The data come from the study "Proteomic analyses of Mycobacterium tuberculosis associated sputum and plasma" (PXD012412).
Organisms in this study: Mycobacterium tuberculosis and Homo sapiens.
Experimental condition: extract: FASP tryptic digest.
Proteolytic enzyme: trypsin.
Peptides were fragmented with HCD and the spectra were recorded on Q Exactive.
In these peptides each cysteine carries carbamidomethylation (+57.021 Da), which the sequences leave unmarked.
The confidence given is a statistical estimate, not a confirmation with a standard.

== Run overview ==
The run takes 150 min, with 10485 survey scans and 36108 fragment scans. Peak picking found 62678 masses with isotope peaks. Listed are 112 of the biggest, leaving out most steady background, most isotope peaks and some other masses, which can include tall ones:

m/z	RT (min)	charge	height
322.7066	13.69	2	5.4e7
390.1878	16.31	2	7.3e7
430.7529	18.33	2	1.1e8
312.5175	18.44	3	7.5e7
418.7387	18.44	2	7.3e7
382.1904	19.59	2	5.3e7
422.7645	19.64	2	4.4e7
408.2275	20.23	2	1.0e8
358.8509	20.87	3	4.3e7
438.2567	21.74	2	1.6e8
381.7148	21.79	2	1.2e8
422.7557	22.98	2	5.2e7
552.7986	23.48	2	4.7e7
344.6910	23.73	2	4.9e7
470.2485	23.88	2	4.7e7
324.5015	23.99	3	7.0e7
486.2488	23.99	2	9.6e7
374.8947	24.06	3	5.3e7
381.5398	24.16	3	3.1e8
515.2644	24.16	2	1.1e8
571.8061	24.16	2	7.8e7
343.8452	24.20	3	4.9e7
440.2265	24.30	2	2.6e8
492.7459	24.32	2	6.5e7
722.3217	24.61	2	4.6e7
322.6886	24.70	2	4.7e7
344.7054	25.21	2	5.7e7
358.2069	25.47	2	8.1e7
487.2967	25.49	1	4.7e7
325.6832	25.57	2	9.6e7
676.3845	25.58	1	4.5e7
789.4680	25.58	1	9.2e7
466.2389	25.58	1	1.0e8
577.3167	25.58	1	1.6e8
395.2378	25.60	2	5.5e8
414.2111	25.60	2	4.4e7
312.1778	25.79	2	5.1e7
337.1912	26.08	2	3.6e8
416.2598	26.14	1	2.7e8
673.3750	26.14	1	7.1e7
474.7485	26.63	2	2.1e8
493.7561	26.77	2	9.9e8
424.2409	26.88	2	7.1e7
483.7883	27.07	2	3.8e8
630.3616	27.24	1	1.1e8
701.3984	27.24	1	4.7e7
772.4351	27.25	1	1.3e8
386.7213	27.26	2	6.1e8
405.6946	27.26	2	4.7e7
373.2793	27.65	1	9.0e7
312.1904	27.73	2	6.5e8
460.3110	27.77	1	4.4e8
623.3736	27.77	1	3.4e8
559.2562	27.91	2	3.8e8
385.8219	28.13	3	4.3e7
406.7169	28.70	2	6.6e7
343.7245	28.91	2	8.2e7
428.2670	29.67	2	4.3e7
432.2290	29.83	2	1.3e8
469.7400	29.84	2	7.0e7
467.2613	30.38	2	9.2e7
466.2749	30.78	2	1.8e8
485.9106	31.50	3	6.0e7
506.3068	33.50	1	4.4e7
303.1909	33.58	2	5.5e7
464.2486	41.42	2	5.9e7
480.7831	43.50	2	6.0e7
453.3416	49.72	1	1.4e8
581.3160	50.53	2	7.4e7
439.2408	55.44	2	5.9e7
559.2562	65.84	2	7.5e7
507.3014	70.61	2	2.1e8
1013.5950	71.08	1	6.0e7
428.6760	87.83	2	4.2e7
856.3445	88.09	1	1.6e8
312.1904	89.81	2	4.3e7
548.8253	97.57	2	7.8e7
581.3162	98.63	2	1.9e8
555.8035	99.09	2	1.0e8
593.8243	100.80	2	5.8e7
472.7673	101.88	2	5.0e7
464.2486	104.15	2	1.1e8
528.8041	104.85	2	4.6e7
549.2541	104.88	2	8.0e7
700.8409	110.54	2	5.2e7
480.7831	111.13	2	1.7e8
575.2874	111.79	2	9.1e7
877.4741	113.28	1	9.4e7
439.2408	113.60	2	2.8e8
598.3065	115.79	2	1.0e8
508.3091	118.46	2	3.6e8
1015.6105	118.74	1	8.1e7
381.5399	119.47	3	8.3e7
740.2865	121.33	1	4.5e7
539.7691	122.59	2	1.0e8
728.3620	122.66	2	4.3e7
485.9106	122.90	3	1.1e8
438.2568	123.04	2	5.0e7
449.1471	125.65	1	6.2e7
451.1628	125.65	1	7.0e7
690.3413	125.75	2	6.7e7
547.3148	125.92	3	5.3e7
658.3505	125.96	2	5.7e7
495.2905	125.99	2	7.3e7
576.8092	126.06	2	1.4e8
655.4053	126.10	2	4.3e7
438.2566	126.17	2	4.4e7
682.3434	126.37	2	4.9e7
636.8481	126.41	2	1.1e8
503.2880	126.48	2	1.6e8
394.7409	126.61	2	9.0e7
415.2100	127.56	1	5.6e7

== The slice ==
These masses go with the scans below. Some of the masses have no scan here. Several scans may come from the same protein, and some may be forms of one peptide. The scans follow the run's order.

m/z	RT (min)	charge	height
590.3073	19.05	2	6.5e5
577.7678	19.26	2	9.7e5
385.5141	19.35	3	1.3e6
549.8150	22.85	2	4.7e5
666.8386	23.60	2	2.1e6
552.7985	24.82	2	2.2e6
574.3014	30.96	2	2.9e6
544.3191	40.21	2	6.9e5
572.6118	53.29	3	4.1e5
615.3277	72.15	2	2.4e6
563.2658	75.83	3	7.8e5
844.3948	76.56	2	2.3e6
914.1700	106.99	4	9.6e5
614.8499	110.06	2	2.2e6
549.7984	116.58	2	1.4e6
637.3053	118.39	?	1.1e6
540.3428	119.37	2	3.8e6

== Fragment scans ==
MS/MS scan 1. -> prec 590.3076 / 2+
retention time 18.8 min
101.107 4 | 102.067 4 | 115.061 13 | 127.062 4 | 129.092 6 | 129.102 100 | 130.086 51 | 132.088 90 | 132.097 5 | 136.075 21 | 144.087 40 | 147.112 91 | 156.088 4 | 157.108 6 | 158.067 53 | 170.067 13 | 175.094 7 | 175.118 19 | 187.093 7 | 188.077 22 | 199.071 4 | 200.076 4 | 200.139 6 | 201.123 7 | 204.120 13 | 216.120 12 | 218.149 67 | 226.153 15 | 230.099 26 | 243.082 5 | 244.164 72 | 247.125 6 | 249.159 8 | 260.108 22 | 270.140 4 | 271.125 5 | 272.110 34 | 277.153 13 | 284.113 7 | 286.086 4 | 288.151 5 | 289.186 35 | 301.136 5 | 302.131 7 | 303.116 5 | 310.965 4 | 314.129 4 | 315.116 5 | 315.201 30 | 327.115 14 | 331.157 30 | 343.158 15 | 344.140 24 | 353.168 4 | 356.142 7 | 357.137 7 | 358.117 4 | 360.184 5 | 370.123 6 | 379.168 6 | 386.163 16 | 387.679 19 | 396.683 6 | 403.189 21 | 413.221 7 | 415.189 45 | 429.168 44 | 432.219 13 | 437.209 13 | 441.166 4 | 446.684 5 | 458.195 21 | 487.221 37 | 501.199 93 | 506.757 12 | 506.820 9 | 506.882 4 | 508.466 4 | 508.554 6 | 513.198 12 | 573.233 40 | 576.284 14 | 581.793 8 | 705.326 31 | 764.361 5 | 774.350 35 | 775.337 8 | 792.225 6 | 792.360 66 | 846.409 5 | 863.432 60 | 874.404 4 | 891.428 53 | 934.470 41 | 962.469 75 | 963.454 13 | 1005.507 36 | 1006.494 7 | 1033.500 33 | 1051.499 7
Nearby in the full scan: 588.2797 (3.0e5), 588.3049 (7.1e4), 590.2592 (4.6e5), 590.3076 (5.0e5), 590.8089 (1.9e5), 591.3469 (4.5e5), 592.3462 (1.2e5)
Ranked matches:
#1 RQQYESVAAK [near certain]
From: Vimentin (VIM, P08670)
Peak identities: y1-H2O (129.102), y1 (147.112), b8 (962.469), y2 (218.149), b6 (792.360), a7 (863.432), b7 (891.428), y1-NH3 (130.086), a8 (934.470), a9 (1005.507), b6-H2O (774.350), y3 (289.186), b9 (1033.500), b5 (705.326), imm. Y (136.075), b6-H2O++ (387.679), b4 (576.284), b7-H2O++ (437.209), b6-NH3 (775.337), parent-NH3++ (581.793), b3 (413.221), y2-NH3 (201.123), b6++ (396.683), y2-H2O (200.139), a6 (764.361), b5++ (353.168), b7-NH3 (874.404), imm. K (101.107)

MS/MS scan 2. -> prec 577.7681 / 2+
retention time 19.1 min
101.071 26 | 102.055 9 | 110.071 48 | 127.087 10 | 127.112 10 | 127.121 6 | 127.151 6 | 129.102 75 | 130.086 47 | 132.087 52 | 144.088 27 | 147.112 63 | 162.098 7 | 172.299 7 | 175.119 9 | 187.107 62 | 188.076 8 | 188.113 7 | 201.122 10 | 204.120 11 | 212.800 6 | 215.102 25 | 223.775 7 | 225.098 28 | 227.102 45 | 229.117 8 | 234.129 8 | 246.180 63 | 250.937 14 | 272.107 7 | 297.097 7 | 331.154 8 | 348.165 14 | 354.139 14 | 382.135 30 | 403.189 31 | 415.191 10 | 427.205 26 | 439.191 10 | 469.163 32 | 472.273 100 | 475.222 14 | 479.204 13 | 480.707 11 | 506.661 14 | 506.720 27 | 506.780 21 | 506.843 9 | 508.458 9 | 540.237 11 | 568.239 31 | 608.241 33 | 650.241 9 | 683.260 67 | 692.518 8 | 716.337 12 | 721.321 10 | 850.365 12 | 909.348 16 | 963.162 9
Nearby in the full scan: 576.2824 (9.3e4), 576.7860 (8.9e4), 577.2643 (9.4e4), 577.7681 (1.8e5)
Ranked matches:
#1 DVSHEDPEVK [near certain]
From: Immunoglobulin gamma-1 heavy chain (P0DOX5) (or a close relative)
Peak identities: y4 (472.273), y1-H2O (129.102), b6 (683.260), y2 (246.180), y1 (147.112), a2 (187.107), imm. H (110.071), y1-NH3 (130.086), PE internal (227.102), SHED internal (469.163), b5 (568.239), HED internal (382.135), SH internal (225.098), y7++ (427.205), b2 (215.102), b8 (909.348), SHE internal (354.139), y6 (716.337), a5 (540.237), b4 (439.191), EV-CO internal (201.122), imm. E (102.055), EV internal (229.117)

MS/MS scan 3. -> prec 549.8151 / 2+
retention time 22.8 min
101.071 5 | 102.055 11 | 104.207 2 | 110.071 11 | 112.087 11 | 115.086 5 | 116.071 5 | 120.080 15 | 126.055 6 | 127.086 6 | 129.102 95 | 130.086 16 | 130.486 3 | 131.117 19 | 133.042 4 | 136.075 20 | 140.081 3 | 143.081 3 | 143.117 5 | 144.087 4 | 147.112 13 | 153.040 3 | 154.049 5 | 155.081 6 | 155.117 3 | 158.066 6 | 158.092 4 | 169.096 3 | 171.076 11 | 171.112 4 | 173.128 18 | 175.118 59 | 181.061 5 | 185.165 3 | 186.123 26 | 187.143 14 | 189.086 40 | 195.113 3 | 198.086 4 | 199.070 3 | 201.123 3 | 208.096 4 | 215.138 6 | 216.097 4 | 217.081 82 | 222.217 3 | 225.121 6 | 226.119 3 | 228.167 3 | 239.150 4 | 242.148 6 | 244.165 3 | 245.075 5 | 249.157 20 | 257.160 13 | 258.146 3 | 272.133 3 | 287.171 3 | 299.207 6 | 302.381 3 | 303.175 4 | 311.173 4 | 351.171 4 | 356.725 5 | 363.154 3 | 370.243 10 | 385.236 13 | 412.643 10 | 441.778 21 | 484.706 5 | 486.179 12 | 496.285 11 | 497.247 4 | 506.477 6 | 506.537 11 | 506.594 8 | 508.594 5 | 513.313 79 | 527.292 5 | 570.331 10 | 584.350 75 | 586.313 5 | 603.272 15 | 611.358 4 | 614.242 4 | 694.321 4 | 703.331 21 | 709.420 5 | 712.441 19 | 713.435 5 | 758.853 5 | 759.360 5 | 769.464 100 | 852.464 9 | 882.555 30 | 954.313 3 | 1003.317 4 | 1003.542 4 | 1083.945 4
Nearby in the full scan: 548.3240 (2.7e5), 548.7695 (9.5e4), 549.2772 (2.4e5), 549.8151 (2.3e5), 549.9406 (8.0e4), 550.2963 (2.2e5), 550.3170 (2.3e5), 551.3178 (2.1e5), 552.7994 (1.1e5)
Ranked matches:
#1 SEIGKAPLQR [near certain]
From: BPI fold-containing family B member 2 (BPIFB2, Q8N4F0)
Peak identities: y7 (769.464), b2 (217.081), y4 (513.313), y5 (584.350), y1 (175.118), a2 (189.086), y8 (882.555), GK internal (186.123), y8++ (441.778), y6 (712.441), y7++ (385.236), GKA internal (257.160), y4-NH3 (496.285), imm. R-NH3 (112.087), imm. E (102.055), IGKA internal (370.243), IGK internal (299.207), LQ internal (242.148), imm. Q (101.071), IG-CO internal (143.117), y6++ (356.725), b6 (586.313), y2 (303.175), IG internal (171.112), y1-NH3 (158.092), b2-H2O (199.070), AP internal (169.096), b5++ (258.146)

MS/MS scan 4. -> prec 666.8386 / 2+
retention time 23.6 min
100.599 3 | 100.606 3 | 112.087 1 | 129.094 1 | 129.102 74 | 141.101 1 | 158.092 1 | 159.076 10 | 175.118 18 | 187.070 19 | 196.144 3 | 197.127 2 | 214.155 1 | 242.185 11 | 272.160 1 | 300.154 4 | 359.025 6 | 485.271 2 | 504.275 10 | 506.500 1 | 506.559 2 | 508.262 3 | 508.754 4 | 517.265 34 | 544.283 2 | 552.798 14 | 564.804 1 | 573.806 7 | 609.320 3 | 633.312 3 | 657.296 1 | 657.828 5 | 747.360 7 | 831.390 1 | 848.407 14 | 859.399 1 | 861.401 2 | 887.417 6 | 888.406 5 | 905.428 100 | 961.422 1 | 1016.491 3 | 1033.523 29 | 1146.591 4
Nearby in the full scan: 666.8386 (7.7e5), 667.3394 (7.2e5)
Ranked matches:
#1 DALKGTNESLER [near certain]
From: Vimentin (VIM, P08670)
Peak identities: y8 (905.428), y9++ (517.265), y9 (1033.523), b2 (187.070), y1 (175.118), y7 (848.407), LK internal (242.185), y4 (504.275), a2 (159.076), y6 (747.360), y10++ (573.806), y8-H2O (887.417), parent-H2O++ (657.828), y8-NH3 (888.406), b3 (300.154), y9-NH3++ (508.754), y11++ (609.320), y5 (633.312), y9-NH3 (1016.491), y9-H2O++ (508.262), b5 (485.271), y1-NH3 (158.092), y10-H2O++ (564.804), a3 (272.160), imm. R-NH3 (112.087)

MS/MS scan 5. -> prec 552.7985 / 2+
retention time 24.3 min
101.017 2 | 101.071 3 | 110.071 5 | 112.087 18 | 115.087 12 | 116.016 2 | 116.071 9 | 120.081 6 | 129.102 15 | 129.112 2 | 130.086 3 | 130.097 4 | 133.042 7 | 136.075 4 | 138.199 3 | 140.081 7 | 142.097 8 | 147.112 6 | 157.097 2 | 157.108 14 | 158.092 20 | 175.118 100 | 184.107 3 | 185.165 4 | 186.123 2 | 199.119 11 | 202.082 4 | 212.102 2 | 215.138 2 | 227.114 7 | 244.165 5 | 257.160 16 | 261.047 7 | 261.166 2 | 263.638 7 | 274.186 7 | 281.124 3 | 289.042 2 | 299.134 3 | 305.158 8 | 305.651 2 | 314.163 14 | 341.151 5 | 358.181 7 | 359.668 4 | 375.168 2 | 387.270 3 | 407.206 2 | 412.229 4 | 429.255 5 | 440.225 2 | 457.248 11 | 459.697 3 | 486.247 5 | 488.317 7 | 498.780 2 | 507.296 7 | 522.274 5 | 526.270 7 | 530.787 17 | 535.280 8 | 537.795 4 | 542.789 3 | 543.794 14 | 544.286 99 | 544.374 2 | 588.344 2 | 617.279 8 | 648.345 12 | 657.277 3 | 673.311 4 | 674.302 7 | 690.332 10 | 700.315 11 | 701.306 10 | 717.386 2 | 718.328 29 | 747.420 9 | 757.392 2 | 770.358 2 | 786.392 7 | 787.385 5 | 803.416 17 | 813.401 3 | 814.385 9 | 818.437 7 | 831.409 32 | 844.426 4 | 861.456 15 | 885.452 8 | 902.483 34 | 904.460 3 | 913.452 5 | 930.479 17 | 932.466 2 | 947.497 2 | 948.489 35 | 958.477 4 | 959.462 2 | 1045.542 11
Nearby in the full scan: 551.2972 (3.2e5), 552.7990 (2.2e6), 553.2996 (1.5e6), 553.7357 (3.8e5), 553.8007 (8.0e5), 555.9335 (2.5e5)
Ranked matches:
#1 RSNVCTLVR [near certain]
From: Neutrophil elastase (ELANE, P08246)
Peak identities: y1 (175.118), parent-NH3++ (544.286), y8 (948.489), a8 (902.483), b7 (831.409), b6 (718.328), y1-NH3 (158.092), imm. R-NH3 (112.087), a7 (803.416), b8 (930.479), y2-NH3 (257.160), y7 (861.456), parent-H2O++ (543.794), y1-H2O (157.108), y5 (648.345), b6-H2O (700.315), b4 (457.248), b6-NH3 (701.306), a6 (690.332), b7-NH3 (814.385), y6 (747.420), b5 (617.279), b3 (358.181), y4 (488.317), b2-NH3 (227.114), imm. C(cam) (133.042), y2 (274.186), b3-NH3 (341.151), a4 (429.255), b8-NH3 (913.452), SN internal (202.082), b6++ (359.668), y7-NH3 (844.426), b7-H2O (813.401), y3 (387.270), b4-NH3 (440.225), b7-H2O++ (407.206), a1 (129.112), CTL internal (375.168), TL internal (215.138)

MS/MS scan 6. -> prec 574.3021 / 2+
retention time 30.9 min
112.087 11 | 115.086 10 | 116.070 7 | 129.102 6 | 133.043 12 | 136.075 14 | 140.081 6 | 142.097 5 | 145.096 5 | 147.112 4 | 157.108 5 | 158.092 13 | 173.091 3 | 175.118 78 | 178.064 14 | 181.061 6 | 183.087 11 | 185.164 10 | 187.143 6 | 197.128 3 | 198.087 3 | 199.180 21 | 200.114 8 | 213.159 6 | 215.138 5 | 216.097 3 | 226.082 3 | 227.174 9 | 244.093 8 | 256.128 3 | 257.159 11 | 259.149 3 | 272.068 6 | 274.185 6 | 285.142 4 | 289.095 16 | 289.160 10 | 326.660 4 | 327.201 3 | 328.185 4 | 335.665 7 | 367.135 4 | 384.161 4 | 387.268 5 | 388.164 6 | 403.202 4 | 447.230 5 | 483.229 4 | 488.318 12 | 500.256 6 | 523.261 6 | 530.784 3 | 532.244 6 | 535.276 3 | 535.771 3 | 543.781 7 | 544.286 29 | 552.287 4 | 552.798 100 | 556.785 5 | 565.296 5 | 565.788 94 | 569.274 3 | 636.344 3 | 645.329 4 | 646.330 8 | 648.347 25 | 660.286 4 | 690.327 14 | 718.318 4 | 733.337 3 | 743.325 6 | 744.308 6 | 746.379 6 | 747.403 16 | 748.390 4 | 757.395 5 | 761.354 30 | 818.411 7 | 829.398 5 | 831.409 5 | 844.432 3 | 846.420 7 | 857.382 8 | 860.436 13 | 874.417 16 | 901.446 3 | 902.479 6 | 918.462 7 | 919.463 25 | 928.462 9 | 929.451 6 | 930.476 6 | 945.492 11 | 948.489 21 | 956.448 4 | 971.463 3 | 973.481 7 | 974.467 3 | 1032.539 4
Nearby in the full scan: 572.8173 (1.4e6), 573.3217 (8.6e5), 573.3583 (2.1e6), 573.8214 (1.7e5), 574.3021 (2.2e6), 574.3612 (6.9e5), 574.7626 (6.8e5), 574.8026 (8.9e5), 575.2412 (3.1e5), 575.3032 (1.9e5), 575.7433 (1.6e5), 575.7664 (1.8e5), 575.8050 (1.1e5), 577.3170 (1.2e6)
Against scan 5, the neutral mass is about 43.01 Da heavier. Recurring here: scan 5's y1, y2, y3, y4, y5 and y8. Moved by the same mass: that scan's b4 to 500.256, b5 to 660.286, b7 to 874.417, b8 to 973.481.
Ranked matches:
#1 (+43.01)-RSNVCTLVR [very likely]
From: Neutrophil elastase (ELANE, P08246)
Peak identities: parent-NH3++ (565.788), y1 (175.118), y5 (648.347), y8 (948.489), b7 (874.417), y1-NH3 (158.092), y4 (488.318), imm. C(cam) (133.043), y2-NH3 (257.159), imm. R-NH3 (112.087), a8 (945.492), b1 (200.114), b7-NH3 (857.382), b8 (973.481), a7 (846.420), b6-H2O (743.325), y8-H2O (930.476), b4 (500.256), b6-NH3 (744.308), y2 (274.185), parent-H2O++ (565.296), y3 (387.268), y1-H2O (157.108), b5 (660.286), b4-NH3 (483.229), b3-NH3 (384.161), y7-NH3 (844.432), a2 (259.149)

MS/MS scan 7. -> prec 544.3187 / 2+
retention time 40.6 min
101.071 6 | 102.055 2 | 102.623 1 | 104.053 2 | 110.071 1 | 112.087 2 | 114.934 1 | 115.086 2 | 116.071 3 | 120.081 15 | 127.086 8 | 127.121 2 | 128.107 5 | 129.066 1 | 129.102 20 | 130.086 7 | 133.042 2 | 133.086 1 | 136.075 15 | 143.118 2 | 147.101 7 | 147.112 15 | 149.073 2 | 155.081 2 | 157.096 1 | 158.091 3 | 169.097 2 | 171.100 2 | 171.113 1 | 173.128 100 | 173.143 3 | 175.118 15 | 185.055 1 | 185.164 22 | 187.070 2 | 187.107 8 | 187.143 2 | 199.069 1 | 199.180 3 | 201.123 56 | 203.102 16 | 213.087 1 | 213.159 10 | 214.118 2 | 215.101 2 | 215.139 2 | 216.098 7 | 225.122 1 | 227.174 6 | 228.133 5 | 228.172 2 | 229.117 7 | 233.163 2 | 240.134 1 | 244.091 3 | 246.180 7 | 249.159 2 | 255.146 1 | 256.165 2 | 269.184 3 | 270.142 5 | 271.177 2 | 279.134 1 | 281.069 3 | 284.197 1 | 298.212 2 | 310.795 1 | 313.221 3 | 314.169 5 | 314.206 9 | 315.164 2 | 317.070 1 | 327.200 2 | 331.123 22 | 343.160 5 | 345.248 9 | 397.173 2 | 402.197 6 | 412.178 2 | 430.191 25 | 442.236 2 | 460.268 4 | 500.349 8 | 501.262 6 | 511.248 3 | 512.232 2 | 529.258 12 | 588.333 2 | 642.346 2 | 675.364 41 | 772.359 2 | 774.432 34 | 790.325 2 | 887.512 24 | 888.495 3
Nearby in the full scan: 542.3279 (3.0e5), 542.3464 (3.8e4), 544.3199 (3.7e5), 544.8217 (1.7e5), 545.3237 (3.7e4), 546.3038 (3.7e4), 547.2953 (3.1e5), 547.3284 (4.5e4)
Ranked matches:
#1 SLIVSQDVVK [near certain]
From: BPI fold-containing family B member 1 (BPIFB1, Q8TDL5)
Peak identities: a2 (173.128), b2 (201.123), y6 (675.364), y7 (774.432), VSQD internal (430.191), y8 (887.512), IV-CO internal (185.164), SQD internal (331.123), y1-H2O (129.102), y1 (147.112), IV internal (213.159), b3 (314.206), y3 (345.248), VS internal (187.107), y2 (246.180), y1-NH3 (130.086), SQ internal (216.098), imm. Q (101.071), LI internal (227.174), QDV internal (343.160), DVV internal (314.169), LI-CO internal (199.180), QD internal (244.091), DV internal (215.101), y5 (588.333), VS-H2O internal (169.097), VSQ internal (315.164)

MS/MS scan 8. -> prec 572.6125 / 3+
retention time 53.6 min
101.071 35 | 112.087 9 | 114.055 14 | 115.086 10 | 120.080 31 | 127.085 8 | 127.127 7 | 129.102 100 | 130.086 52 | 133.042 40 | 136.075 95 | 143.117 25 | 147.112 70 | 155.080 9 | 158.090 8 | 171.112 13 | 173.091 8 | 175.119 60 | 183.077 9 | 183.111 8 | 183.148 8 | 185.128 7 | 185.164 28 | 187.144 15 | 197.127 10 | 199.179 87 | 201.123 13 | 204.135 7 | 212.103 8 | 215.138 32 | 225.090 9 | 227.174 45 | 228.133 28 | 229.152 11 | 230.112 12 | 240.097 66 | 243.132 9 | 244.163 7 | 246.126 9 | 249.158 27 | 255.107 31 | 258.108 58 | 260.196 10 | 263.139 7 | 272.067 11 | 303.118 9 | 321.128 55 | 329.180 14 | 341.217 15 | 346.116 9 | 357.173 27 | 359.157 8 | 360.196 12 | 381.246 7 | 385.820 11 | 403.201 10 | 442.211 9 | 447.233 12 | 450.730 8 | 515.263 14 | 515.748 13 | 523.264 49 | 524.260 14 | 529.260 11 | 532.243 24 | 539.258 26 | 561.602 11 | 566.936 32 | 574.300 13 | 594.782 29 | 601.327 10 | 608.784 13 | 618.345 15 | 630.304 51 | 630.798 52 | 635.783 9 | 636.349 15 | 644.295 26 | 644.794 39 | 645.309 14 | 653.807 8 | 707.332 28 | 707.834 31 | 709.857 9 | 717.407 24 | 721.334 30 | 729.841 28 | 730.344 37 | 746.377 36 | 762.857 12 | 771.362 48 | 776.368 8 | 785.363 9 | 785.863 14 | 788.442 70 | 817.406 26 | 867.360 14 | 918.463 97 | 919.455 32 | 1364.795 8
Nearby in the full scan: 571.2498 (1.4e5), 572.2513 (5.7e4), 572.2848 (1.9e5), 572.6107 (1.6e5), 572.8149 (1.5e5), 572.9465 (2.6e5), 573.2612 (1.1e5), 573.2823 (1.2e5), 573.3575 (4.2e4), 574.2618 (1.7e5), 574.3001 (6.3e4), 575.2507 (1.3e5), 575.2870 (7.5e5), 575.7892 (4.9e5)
Ranked matches: no confident match

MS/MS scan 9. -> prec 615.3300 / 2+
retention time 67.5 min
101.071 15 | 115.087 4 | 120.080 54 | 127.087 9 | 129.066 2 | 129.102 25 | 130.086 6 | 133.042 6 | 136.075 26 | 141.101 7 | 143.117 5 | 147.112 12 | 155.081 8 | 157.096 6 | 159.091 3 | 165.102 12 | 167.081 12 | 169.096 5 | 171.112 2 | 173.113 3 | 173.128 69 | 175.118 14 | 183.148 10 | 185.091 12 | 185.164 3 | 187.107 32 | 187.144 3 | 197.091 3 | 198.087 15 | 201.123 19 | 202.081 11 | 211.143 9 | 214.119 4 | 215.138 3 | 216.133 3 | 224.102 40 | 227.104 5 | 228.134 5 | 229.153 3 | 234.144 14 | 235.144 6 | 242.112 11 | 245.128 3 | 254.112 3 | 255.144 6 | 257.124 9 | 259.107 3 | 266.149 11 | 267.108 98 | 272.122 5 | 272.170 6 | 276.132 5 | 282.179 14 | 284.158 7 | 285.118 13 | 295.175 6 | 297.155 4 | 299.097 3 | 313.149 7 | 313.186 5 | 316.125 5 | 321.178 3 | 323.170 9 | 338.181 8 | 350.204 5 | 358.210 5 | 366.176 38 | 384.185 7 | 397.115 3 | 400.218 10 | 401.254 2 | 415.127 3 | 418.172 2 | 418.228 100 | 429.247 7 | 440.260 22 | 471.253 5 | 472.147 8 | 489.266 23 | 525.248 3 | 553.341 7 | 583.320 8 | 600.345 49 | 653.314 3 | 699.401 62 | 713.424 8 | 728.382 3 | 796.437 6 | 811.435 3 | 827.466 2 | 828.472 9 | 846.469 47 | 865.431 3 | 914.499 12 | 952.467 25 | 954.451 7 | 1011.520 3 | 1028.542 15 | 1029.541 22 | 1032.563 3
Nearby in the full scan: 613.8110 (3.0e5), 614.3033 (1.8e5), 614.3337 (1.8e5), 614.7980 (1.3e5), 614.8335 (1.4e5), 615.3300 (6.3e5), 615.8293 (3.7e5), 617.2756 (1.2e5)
Ranked matches:
#1 (+43.01)-GPSVFPLAPSSK [very likely]
From: Immunoglobulin gamma-1 heavy chain (P0DOX5) (or a close relative)
Peak identities: y4 (418.228), b3-H2O (267.108), y7 (699.401), imm. F (120.080), y8 (846.469), b4-H2O (366.176), SV internal (187.107), y1-H2O (129.102), y5 (489.266), b2 (198.087), PLA internal (282.179), y2 (234.144), b3 (285.118), y1 (147.112), PS internal (185.091), PS-H2O internal (167.081), PSV-H2O internal (266.149), y4-H2O (400.218), PL-CO internal (183.148), PL internal (211.143), a3 (257.124), b4 (384.185), PSV internal (284.158), FPLA internal (429.247), AP-CO internal (141.101), y1-NH3 (130.086), PS-CO internal (157.096), y7++ (350.204), y5-H2O (471.253), AP internal (169.096), PSS internal (272.122), FPL internal (358.210), y3 (321.178), y10 (1032.563), y2-H2O (216.133), PSS-H2O internal (254.112), FP internal (245.128)

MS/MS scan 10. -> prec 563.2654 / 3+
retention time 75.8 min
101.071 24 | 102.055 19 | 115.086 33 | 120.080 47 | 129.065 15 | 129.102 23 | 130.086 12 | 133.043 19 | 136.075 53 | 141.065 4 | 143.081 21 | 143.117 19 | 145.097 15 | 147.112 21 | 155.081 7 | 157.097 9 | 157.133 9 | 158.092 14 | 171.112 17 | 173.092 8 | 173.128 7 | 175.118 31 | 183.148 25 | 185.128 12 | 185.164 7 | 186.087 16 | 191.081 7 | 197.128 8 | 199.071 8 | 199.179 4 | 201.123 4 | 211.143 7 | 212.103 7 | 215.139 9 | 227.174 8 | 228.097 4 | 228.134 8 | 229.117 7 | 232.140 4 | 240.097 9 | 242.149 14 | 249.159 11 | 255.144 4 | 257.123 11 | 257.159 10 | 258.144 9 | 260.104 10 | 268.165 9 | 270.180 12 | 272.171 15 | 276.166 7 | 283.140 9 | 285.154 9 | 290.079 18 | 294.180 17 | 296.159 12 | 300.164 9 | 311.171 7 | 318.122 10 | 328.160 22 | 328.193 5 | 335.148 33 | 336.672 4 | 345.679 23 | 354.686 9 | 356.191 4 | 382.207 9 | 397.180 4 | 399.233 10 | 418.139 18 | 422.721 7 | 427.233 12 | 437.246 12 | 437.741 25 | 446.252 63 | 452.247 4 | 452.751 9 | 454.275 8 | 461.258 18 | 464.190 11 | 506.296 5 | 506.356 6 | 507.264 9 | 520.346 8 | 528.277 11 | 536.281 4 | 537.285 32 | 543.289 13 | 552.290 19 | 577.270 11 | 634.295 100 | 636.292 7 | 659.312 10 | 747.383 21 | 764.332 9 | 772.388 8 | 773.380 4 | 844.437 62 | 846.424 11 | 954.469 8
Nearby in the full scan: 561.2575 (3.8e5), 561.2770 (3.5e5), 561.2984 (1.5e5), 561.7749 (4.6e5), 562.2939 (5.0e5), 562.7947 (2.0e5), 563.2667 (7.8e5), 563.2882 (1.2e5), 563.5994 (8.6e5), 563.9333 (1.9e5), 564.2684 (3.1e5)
Ranked matches:
#1 AAGGAVCEQPLGLECR [near certain]
From: Mucin-5B (MUC5B, Q9HC84)
Peak identities: y5 (634.295), y7 (844.437), a2 (115.086), y2 (335.148), y1 (175.118), imm. Q (101.071), b5 (328.160), y6 (747.383), b2 (143.081), imm. C(cam) (133.043), imm. E (102.055), CEQ internal (418.139), AGG internal (186.087), y1-NH3 (158.092), b6 (427.233), b4 (257.123), y3 (464.190), y4 (577.270), y2-NH3 (318.122), a6 (399.233), GGAV internal (285.154), PLG internal (268.165), a5 (300.164), GAV internal (228.134), y8-H2O (954.469), y7++ (422.721)

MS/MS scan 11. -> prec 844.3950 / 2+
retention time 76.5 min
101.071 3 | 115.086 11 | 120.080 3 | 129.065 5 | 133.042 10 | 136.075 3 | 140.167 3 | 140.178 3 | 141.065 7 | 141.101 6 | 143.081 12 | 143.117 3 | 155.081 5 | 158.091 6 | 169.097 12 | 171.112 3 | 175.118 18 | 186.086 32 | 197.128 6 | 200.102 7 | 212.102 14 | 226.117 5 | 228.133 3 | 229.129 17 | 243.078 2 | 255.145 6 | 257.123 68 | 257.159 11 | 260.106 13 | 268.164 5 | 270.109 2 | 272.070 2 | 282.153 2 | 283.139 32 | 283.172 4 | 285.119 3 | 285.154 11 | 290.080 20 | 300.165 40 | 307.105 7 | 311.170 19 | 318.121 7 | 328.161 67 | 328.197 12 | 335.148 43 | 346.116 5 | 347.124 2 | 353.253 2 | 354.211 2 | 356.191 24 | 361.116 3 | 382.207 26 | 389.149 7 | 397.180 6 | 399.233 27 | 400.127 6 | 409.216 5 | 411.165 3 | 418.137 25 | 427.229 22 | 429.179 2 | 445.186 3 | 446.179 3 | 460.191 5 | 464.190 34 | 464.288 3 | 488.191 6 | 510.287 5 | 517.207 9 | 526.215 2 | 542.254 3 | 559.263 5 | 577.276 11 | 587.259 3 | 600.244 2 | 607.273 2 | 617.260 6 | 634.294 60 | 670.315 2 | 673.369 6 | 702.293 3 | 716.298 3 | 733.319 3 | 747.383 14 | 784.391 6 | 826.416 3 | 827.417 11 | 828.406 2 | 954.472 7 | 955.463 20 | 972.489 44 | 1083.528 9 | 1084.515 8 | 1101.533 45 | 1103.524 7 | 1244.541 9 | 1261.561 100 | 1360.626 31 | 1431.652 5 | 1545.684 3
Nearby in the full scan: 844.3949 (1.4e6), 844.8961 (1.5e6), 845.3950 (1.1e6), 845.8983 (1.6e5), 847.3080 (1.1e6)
Same neutral mass as scan 10, in a different charge state. Recurring here: that scan's b5, b6, y1, y2, y3, y4, y5 and y6.
Ranked matches:
#1 AAGGAVCEQPLGLECR [near certain]
From: Mucin-5B (MUC5B, Q9HC84)
Peak identities: y10 (1261.561), b4 (257.123), b5 (328.161), y5 (634.294), y9 (1101.533), y8 (972.489), y2 (335.148), a5 (300.165), y3 (464.190), AGG internal (186.086), y11 (1360.626), a6 (399.233), CEQ internal (418.137), b6 (427.229), CE internal (290.080), y8-NH3 (955.463), y1 (175.118), a4 (229.129), y6 (747.383), VC internal (260.106), b2 (143.081), y4 (577.276), GGAV internal (285.154), a2 (115.086), imm. C(cam) (133.042), y10-NH3 (1244.541), y9-H2O (1083.528), VCEQ internal (517.207), y9-NH3 (1084.515), y2-NH3 (318.121), b3 (200.102), y8-H2O (954.472), VCE internal (389.149), CEQ-H2O internal (400.127), y1-NH3 (158.091), PLG internal (268.164), QP internal (226.117), y12 (1431.652), PLGLE internal (510.287), AG internal (129.065), b6-H2O (409.216), y4-H2O (559.263), AV-CO internal (143.117), AV internal (171.112), imm. Q (101.071), y7-H2O (826.416), y3-H2O (446.179), b7 (587.259), b8 (716.298), GAV internal (228.133), PLGLEC internal (670.315), CE-H2O internal (272.070)

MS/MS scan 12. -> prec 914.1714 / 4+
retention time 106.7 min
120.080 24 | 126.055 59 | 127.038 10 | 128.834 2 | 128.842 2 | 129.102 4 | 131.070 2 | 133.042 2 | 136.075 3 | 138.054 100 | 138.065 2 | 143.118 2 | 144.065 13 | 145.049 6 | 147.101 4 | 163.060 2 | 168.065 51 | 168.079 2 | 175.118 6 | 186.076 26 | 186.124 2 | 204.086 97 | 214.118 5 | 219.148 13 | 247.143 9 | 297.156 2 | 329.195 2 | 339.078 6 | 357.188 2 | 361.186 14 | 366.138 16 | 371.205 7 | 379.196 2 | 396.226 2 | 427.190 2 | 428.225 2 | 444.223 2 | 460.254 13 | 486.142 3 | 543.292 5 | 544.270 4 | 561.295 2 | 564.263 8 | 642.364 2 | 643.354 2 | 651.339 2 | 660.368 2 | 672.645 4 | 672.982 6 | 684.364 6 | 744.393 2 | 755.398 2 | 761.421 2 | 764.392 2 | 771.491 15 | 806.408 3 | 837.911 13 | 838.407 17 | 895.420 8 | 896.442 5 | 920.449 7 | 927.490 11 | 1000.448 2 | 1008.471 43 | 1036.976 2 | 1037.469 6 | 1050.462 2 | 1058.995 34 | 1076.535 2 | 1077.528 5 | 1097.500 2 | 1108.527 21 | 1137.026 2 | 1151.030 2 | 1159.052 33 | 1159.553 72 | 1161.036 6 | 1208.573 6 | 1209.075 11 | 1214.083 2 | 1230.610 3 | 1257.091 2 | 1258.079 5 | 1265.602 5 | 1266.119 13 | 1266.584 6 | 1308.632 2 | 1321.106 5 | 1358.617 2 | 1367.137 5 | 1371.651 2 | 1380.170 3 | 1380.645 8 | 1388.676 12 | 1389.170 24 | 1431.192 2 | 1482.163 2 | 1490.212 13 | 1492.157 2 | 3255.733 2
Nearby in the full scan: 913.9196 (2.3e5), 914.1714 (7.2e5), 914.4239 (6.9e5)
Ranked matches:
#1 FVNVTVTPEDQCRPNNVCTGVLTR with an N-glycan of about 876 Da, composition not settled, taking the precursor as the M+1 isotope peak [very likely]
From: Azurocidin (AZU1, P20160)
Peak identities: HexNAc fragment (138.054), HexNAc (204.086), y20++ 13C (1159.553), HexNAc-2H2O (168.065), y17++ (1008.471), y18++ (1058.995), y20++ (1159.052), HexNAc-H2O (186.076), Y0++ 13C (1389.170), imm. F (120.080), y19++ (1108.527), y14++ 13C (838.407), HexHexNAc (366.138), b3 (361.186), b4 (460.254), y14++ (837.911), Y1++ (1490.212), a2 (219.148), HexNAc fragment (144.065), Y0++ (1388.676), y21++ 13C (1209.075), b2 (247.143), y15++ (895.420), y1 (175.118), y17+++ 13C (672.982), y21++ (1208.573), VN internal (214.118), b5-H2O (543.292), y22++ (1265.602), y17+++ (672.645), b5-NH3 (544.270), b11 (1230.610), y7 (806.408), b7-NH3 (744.393), b5 (561.295), y3-H2O++ (186.124), b6-H2O (642.364), y22-NH3++ (1257.091), b6 (660.368), b7 (761.421), imm. C(cam) (133.042)

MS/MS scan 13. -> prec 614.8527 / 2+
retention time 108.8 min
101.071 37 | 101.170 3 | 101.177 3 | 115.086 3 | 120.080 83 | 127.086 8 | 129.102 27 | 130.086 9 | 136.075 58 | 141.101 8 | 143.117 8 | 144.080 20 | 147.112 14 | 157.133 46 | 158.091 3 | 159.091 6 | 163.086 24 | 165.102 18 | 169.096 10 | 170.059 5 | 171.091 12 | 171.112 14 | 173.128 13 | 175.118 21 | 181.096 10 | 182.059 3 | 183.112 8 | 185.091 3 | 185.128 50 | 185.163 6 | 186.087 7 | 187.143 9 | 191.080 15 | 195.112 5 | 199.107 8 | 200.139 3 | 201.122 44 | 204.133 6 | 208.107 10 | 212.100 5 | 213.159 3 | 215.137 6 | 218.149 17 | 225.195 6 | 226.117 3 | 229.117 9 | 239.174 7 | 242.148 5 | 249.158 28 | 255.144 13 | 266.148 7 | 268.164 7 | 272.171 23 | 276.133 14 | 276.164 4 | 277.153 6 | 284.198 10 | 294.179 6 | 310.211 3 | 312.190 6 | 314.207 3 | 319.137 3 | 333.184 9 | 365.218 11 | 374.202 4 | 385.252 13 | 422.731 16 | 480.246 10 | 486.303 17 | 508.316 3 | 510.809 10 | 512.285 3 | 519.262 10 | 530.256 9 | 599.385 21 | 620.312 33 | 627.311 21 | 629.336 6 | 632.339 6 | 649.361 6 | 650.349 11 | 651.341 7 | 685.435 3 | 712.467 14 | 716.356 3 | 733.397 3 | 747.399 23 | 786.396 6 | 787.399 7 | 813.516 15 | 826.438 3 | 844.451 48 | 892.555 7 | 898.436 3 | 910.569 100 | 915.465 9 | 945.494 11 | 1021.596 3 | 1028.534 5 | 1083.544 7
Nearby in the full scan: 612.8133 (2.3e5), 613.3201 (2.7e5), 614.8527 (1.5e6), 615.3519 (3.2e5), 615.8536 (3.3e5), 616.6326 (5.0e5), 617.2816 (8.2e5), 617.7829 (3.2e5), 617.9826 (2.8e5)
Ranked matches:
#1 (+43.01)-FQPTLLTLPR [very likely]
From: Plasma protease C1 inhibitor (SERPING1, P05155)
Peak identities: y8 (910.569), imm. F (120.080), b7 (844.451), imm. Q (101.071), a1 (163.086), y2 (272.171), y1 (175.118), y5 (599.385), y4 (486.303), b1 (191.080), y7 (813.516), y6 (712.467), y2-NH3 (255.144), y3 (385.252), y9-H2O++ (510.809), y8-H2O (892.555), PTL-H2O internal (294.179), PTL internal (312.190), y1-NH3 (158.091), b7-H2O (826.438), y9-NH3 (1021.596), b2 (319.137)

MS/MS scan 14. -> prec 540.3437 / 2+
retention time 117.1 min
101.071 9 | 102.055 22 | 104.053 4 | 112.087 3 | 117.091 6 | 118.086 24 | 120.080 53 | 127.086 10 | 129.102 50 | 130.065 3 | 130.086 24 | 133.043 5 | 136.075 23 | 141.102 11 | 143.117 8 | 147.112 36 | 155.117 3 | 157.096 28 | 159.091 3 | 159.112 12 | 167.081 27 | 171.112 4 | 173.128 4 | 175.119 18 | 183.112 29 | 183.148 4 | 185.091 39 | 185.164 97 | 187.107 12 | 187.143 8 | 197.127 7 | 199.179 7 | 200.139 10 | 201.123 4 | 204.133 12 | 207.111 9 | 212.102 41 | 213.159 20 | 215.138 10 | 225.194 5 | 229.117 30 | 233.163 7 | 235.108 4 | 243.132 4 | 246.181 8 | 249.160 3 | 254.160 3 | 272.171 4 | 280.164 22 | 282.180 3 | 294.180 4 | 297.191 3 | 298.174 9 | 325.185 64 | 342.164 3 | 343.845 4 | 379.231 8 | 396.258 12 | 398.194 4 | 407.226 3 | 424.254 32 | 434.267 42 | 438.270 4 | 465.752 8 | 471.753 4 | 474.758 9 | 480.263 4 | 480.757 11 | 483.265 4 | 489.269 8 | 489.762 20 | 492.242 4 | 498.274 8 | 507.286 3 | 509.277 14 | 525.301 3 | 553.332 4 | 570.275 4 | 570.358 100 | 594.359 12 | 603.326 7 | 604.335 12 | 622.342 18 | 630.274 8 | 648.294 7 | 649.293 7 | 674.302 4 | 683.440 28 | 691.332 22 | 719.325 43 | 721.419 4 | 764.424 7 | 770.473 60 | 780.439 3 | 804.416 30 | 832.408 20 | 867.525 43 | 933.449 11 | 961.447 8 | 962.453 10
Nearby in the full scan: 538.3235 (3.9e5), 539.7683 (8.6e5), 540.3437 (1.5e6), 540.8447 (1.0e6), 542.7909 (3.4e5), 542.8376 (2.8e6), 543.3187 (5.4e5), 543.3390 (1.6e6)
Ranked matches:
#1 LVPSLPNLVK [near certain]
From: BPI fold-containing family B member 1 (BPIFB1, Q8TDL5)
Peak identities: y5 (570.358), a2 (185.164), LPN internal (325.185), y7 (770.473), y1-H2O (129.102), y8 (867.525), y8++ (434.267), y1 (147.112), PNLV internal (424.254), y6 (683.440), y1-NH3 (130.086), PSL-H2O internal (280.164), b2 (213.159), PSL internal (298.174), b4-H2O (379.231), y2 (246.181), LPNL internal (438.270), y5-NH3 (553.332), b7 (721.419)

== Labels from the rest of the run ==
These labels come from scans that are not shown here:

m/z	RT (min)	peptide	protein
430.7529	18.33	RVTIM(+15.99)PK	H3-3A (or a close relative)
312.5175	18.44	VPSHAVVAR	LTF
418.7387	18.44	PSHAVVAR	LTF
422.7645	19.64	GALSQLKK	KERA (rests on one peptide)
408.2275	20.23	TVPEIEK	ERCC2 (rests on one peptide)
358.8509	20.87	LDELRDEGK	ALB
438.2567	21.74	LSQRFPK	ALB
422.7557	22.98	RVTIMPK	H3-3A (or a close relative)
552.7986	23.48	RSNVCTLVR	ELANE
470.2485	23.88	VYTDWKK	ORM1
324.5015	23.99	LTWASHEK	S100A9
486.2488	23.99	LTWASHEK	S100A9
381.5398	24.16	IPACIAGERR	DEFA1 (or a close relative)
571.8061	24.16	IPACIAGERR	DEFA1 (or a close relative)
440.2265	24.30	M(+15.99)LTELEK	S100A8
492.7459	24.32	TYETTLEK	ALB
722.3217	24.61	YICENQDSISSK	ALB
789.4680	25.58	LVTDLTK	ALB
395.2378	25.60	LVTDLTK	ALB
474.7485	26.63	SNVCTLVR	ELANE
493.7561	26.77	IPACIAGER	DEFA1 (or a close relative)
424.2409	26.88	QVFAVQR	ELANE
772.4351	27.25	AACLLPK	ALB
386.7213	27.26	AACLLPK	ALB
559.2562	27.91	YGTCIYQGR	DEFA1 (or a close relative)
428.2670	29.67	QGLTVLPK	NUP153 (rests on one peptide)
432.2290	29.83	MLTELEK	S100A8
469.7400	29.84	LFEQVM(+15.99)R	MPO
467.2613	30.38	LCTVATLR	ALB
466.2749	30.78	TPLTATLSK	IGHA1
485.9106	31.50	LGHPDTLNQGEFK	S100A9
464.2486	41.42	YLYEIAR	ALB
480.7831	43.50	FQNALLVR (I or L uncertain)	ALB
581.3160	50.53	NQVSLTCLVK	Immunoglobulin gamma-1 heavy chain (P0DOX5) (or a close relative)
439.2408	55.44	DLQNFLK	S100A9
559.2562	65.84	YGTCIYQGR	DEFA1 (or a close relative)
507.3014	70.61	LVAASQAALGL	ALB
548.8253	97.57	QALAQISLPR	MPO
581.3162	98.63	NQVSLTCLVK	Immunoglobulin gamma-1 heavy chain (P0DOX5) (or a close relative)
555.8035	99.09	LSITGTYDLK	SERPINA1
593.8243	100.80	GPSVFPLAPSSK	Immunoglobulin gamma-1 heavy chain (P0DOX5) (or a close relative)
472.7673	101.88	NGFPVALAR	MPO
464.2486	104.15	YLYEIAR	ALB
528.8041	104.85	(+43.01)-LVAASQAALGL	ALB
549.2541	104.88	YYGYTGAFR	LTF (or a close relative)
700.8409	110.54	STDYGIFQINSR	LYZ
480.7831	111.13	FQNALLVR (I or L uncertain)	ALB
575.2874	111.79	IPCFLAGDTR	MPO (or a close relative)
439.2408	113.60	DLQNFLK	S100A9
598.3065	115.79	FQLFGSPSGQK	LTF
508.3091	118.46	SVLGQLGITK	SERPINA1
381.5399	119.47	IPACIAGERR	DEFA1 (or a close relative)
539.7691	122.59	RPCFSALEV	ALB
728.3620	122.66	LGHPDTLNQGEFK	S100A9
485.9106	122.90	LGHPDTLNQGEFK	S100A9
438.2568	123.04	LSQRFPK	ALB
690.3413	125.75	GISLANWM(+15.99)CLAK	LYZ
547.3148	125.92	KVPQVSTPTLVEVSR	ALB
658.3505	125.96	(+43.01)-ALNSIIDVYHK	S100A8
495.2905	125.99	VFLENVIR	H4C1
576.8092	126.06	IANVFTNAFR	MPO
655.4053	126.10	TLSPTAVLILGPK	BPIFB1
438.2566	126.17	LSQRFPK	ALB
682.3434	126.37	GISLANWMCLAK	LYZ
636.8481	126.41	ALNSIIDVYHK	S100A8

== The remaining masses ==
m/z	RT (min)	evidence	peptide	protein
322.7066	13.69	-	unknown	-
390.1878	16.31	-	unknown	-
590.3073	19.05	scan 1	RQQYESVAAK	VIM
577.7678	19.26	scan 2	DVSHEDPEVK	Immunoglobulin gamma-1 heavy chain (P0DOX5) (or a close relative)
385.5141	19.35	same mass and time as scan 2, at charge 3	DVSHEDPEVK	Immunoglobulin gamma-1 heavy chain (P0DOX5) (or a close relative)
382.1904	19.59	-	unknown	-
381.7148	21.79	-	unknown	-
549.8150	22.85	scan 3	SEIGKAPLQR	BPIFB2
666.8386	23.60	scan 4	DALKGTNESLER	VIM
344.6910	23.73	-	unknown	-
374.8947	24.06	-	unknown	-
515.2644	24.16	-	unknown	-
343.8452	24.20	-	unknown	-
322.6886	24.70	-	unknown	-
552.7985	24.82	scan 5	RSNVCTLVR	ELANE
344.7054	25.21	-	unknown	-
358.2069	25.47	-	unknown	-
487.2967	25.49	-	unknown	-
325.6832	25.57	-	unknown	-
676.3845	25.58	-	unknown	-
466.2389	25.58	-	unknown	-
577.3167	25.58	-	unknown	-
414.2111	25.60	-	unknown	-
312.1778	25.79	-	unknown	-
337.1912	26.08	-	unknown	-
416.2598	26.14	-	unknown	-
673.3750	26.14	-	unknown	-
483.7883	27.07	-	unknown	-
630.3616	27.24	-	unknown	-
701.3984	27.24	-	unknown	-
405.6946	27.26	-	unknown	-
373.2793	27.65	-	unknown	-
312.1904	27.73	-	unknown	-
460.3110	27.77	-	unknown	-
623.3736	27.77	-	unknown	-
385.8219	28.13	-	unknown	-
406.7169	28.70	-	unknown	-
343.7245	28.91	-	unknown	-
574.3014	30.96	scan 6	(+43.01)-RSNVCTLVR	ELANE
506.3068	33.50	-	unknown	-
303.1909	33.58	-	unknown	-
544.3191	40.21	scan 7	SLIVSQDVVK	BPIFB1
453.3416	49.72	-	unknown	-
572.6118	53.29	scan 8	unknown	-
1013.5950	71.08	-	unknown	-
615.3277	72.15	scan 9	(+43.01)-GPSVFPLAPSSK	Immunoglobulin gamma-1 heavy chain (P0DOX5) (or a close relative)
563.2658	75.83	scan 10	AAGGAVCEQPLGLECR	MUC5B
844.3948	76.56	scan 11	AAGGAVCEQPLGLECR	MUC5B
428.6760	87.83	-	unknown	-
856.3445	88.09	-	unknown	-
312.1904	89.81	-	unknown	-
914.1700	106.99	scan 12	FVNVTVTPEDQCRPNNVCTGVLTR, glycosylated (about 876 Da of glycan, composition uncertain), taking the precursor as the M+1 isotope peak	AZU1
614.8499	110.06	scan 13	(+43.01)-FQPTLLTLPR	SERPING1
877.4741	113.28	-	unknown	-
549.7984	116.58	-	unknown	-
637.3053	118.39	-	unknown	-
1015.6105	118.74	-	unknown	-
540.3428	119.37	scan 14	LVPSLPNLVK	BPIFB1
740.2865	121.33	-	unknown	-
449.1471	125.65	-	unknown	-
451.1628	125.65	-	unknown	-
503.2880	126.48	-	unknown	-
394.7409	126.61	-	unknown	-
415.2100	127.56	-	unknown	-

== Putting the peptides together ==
- Scans 1 and 4: 2 peptides of Vimentin (VIM, P08670). These scans cover residues 273-282 and 331-342 of its 466 residues.
- Scans 2 and 9: 2 peptides of Immunoglobulin gamma-1 heavy chain (P0DOX5). These scans cover residues 124-135 and 267-276 of its 449 residues. Each could also come from a close relative.
- Scans 7 and 14: 2 peptides of BPI fold-containing family B member 1 (BPIFB1, Q8TDL5). These scans cover residues 188-197 and 281-290 of its 484 residues.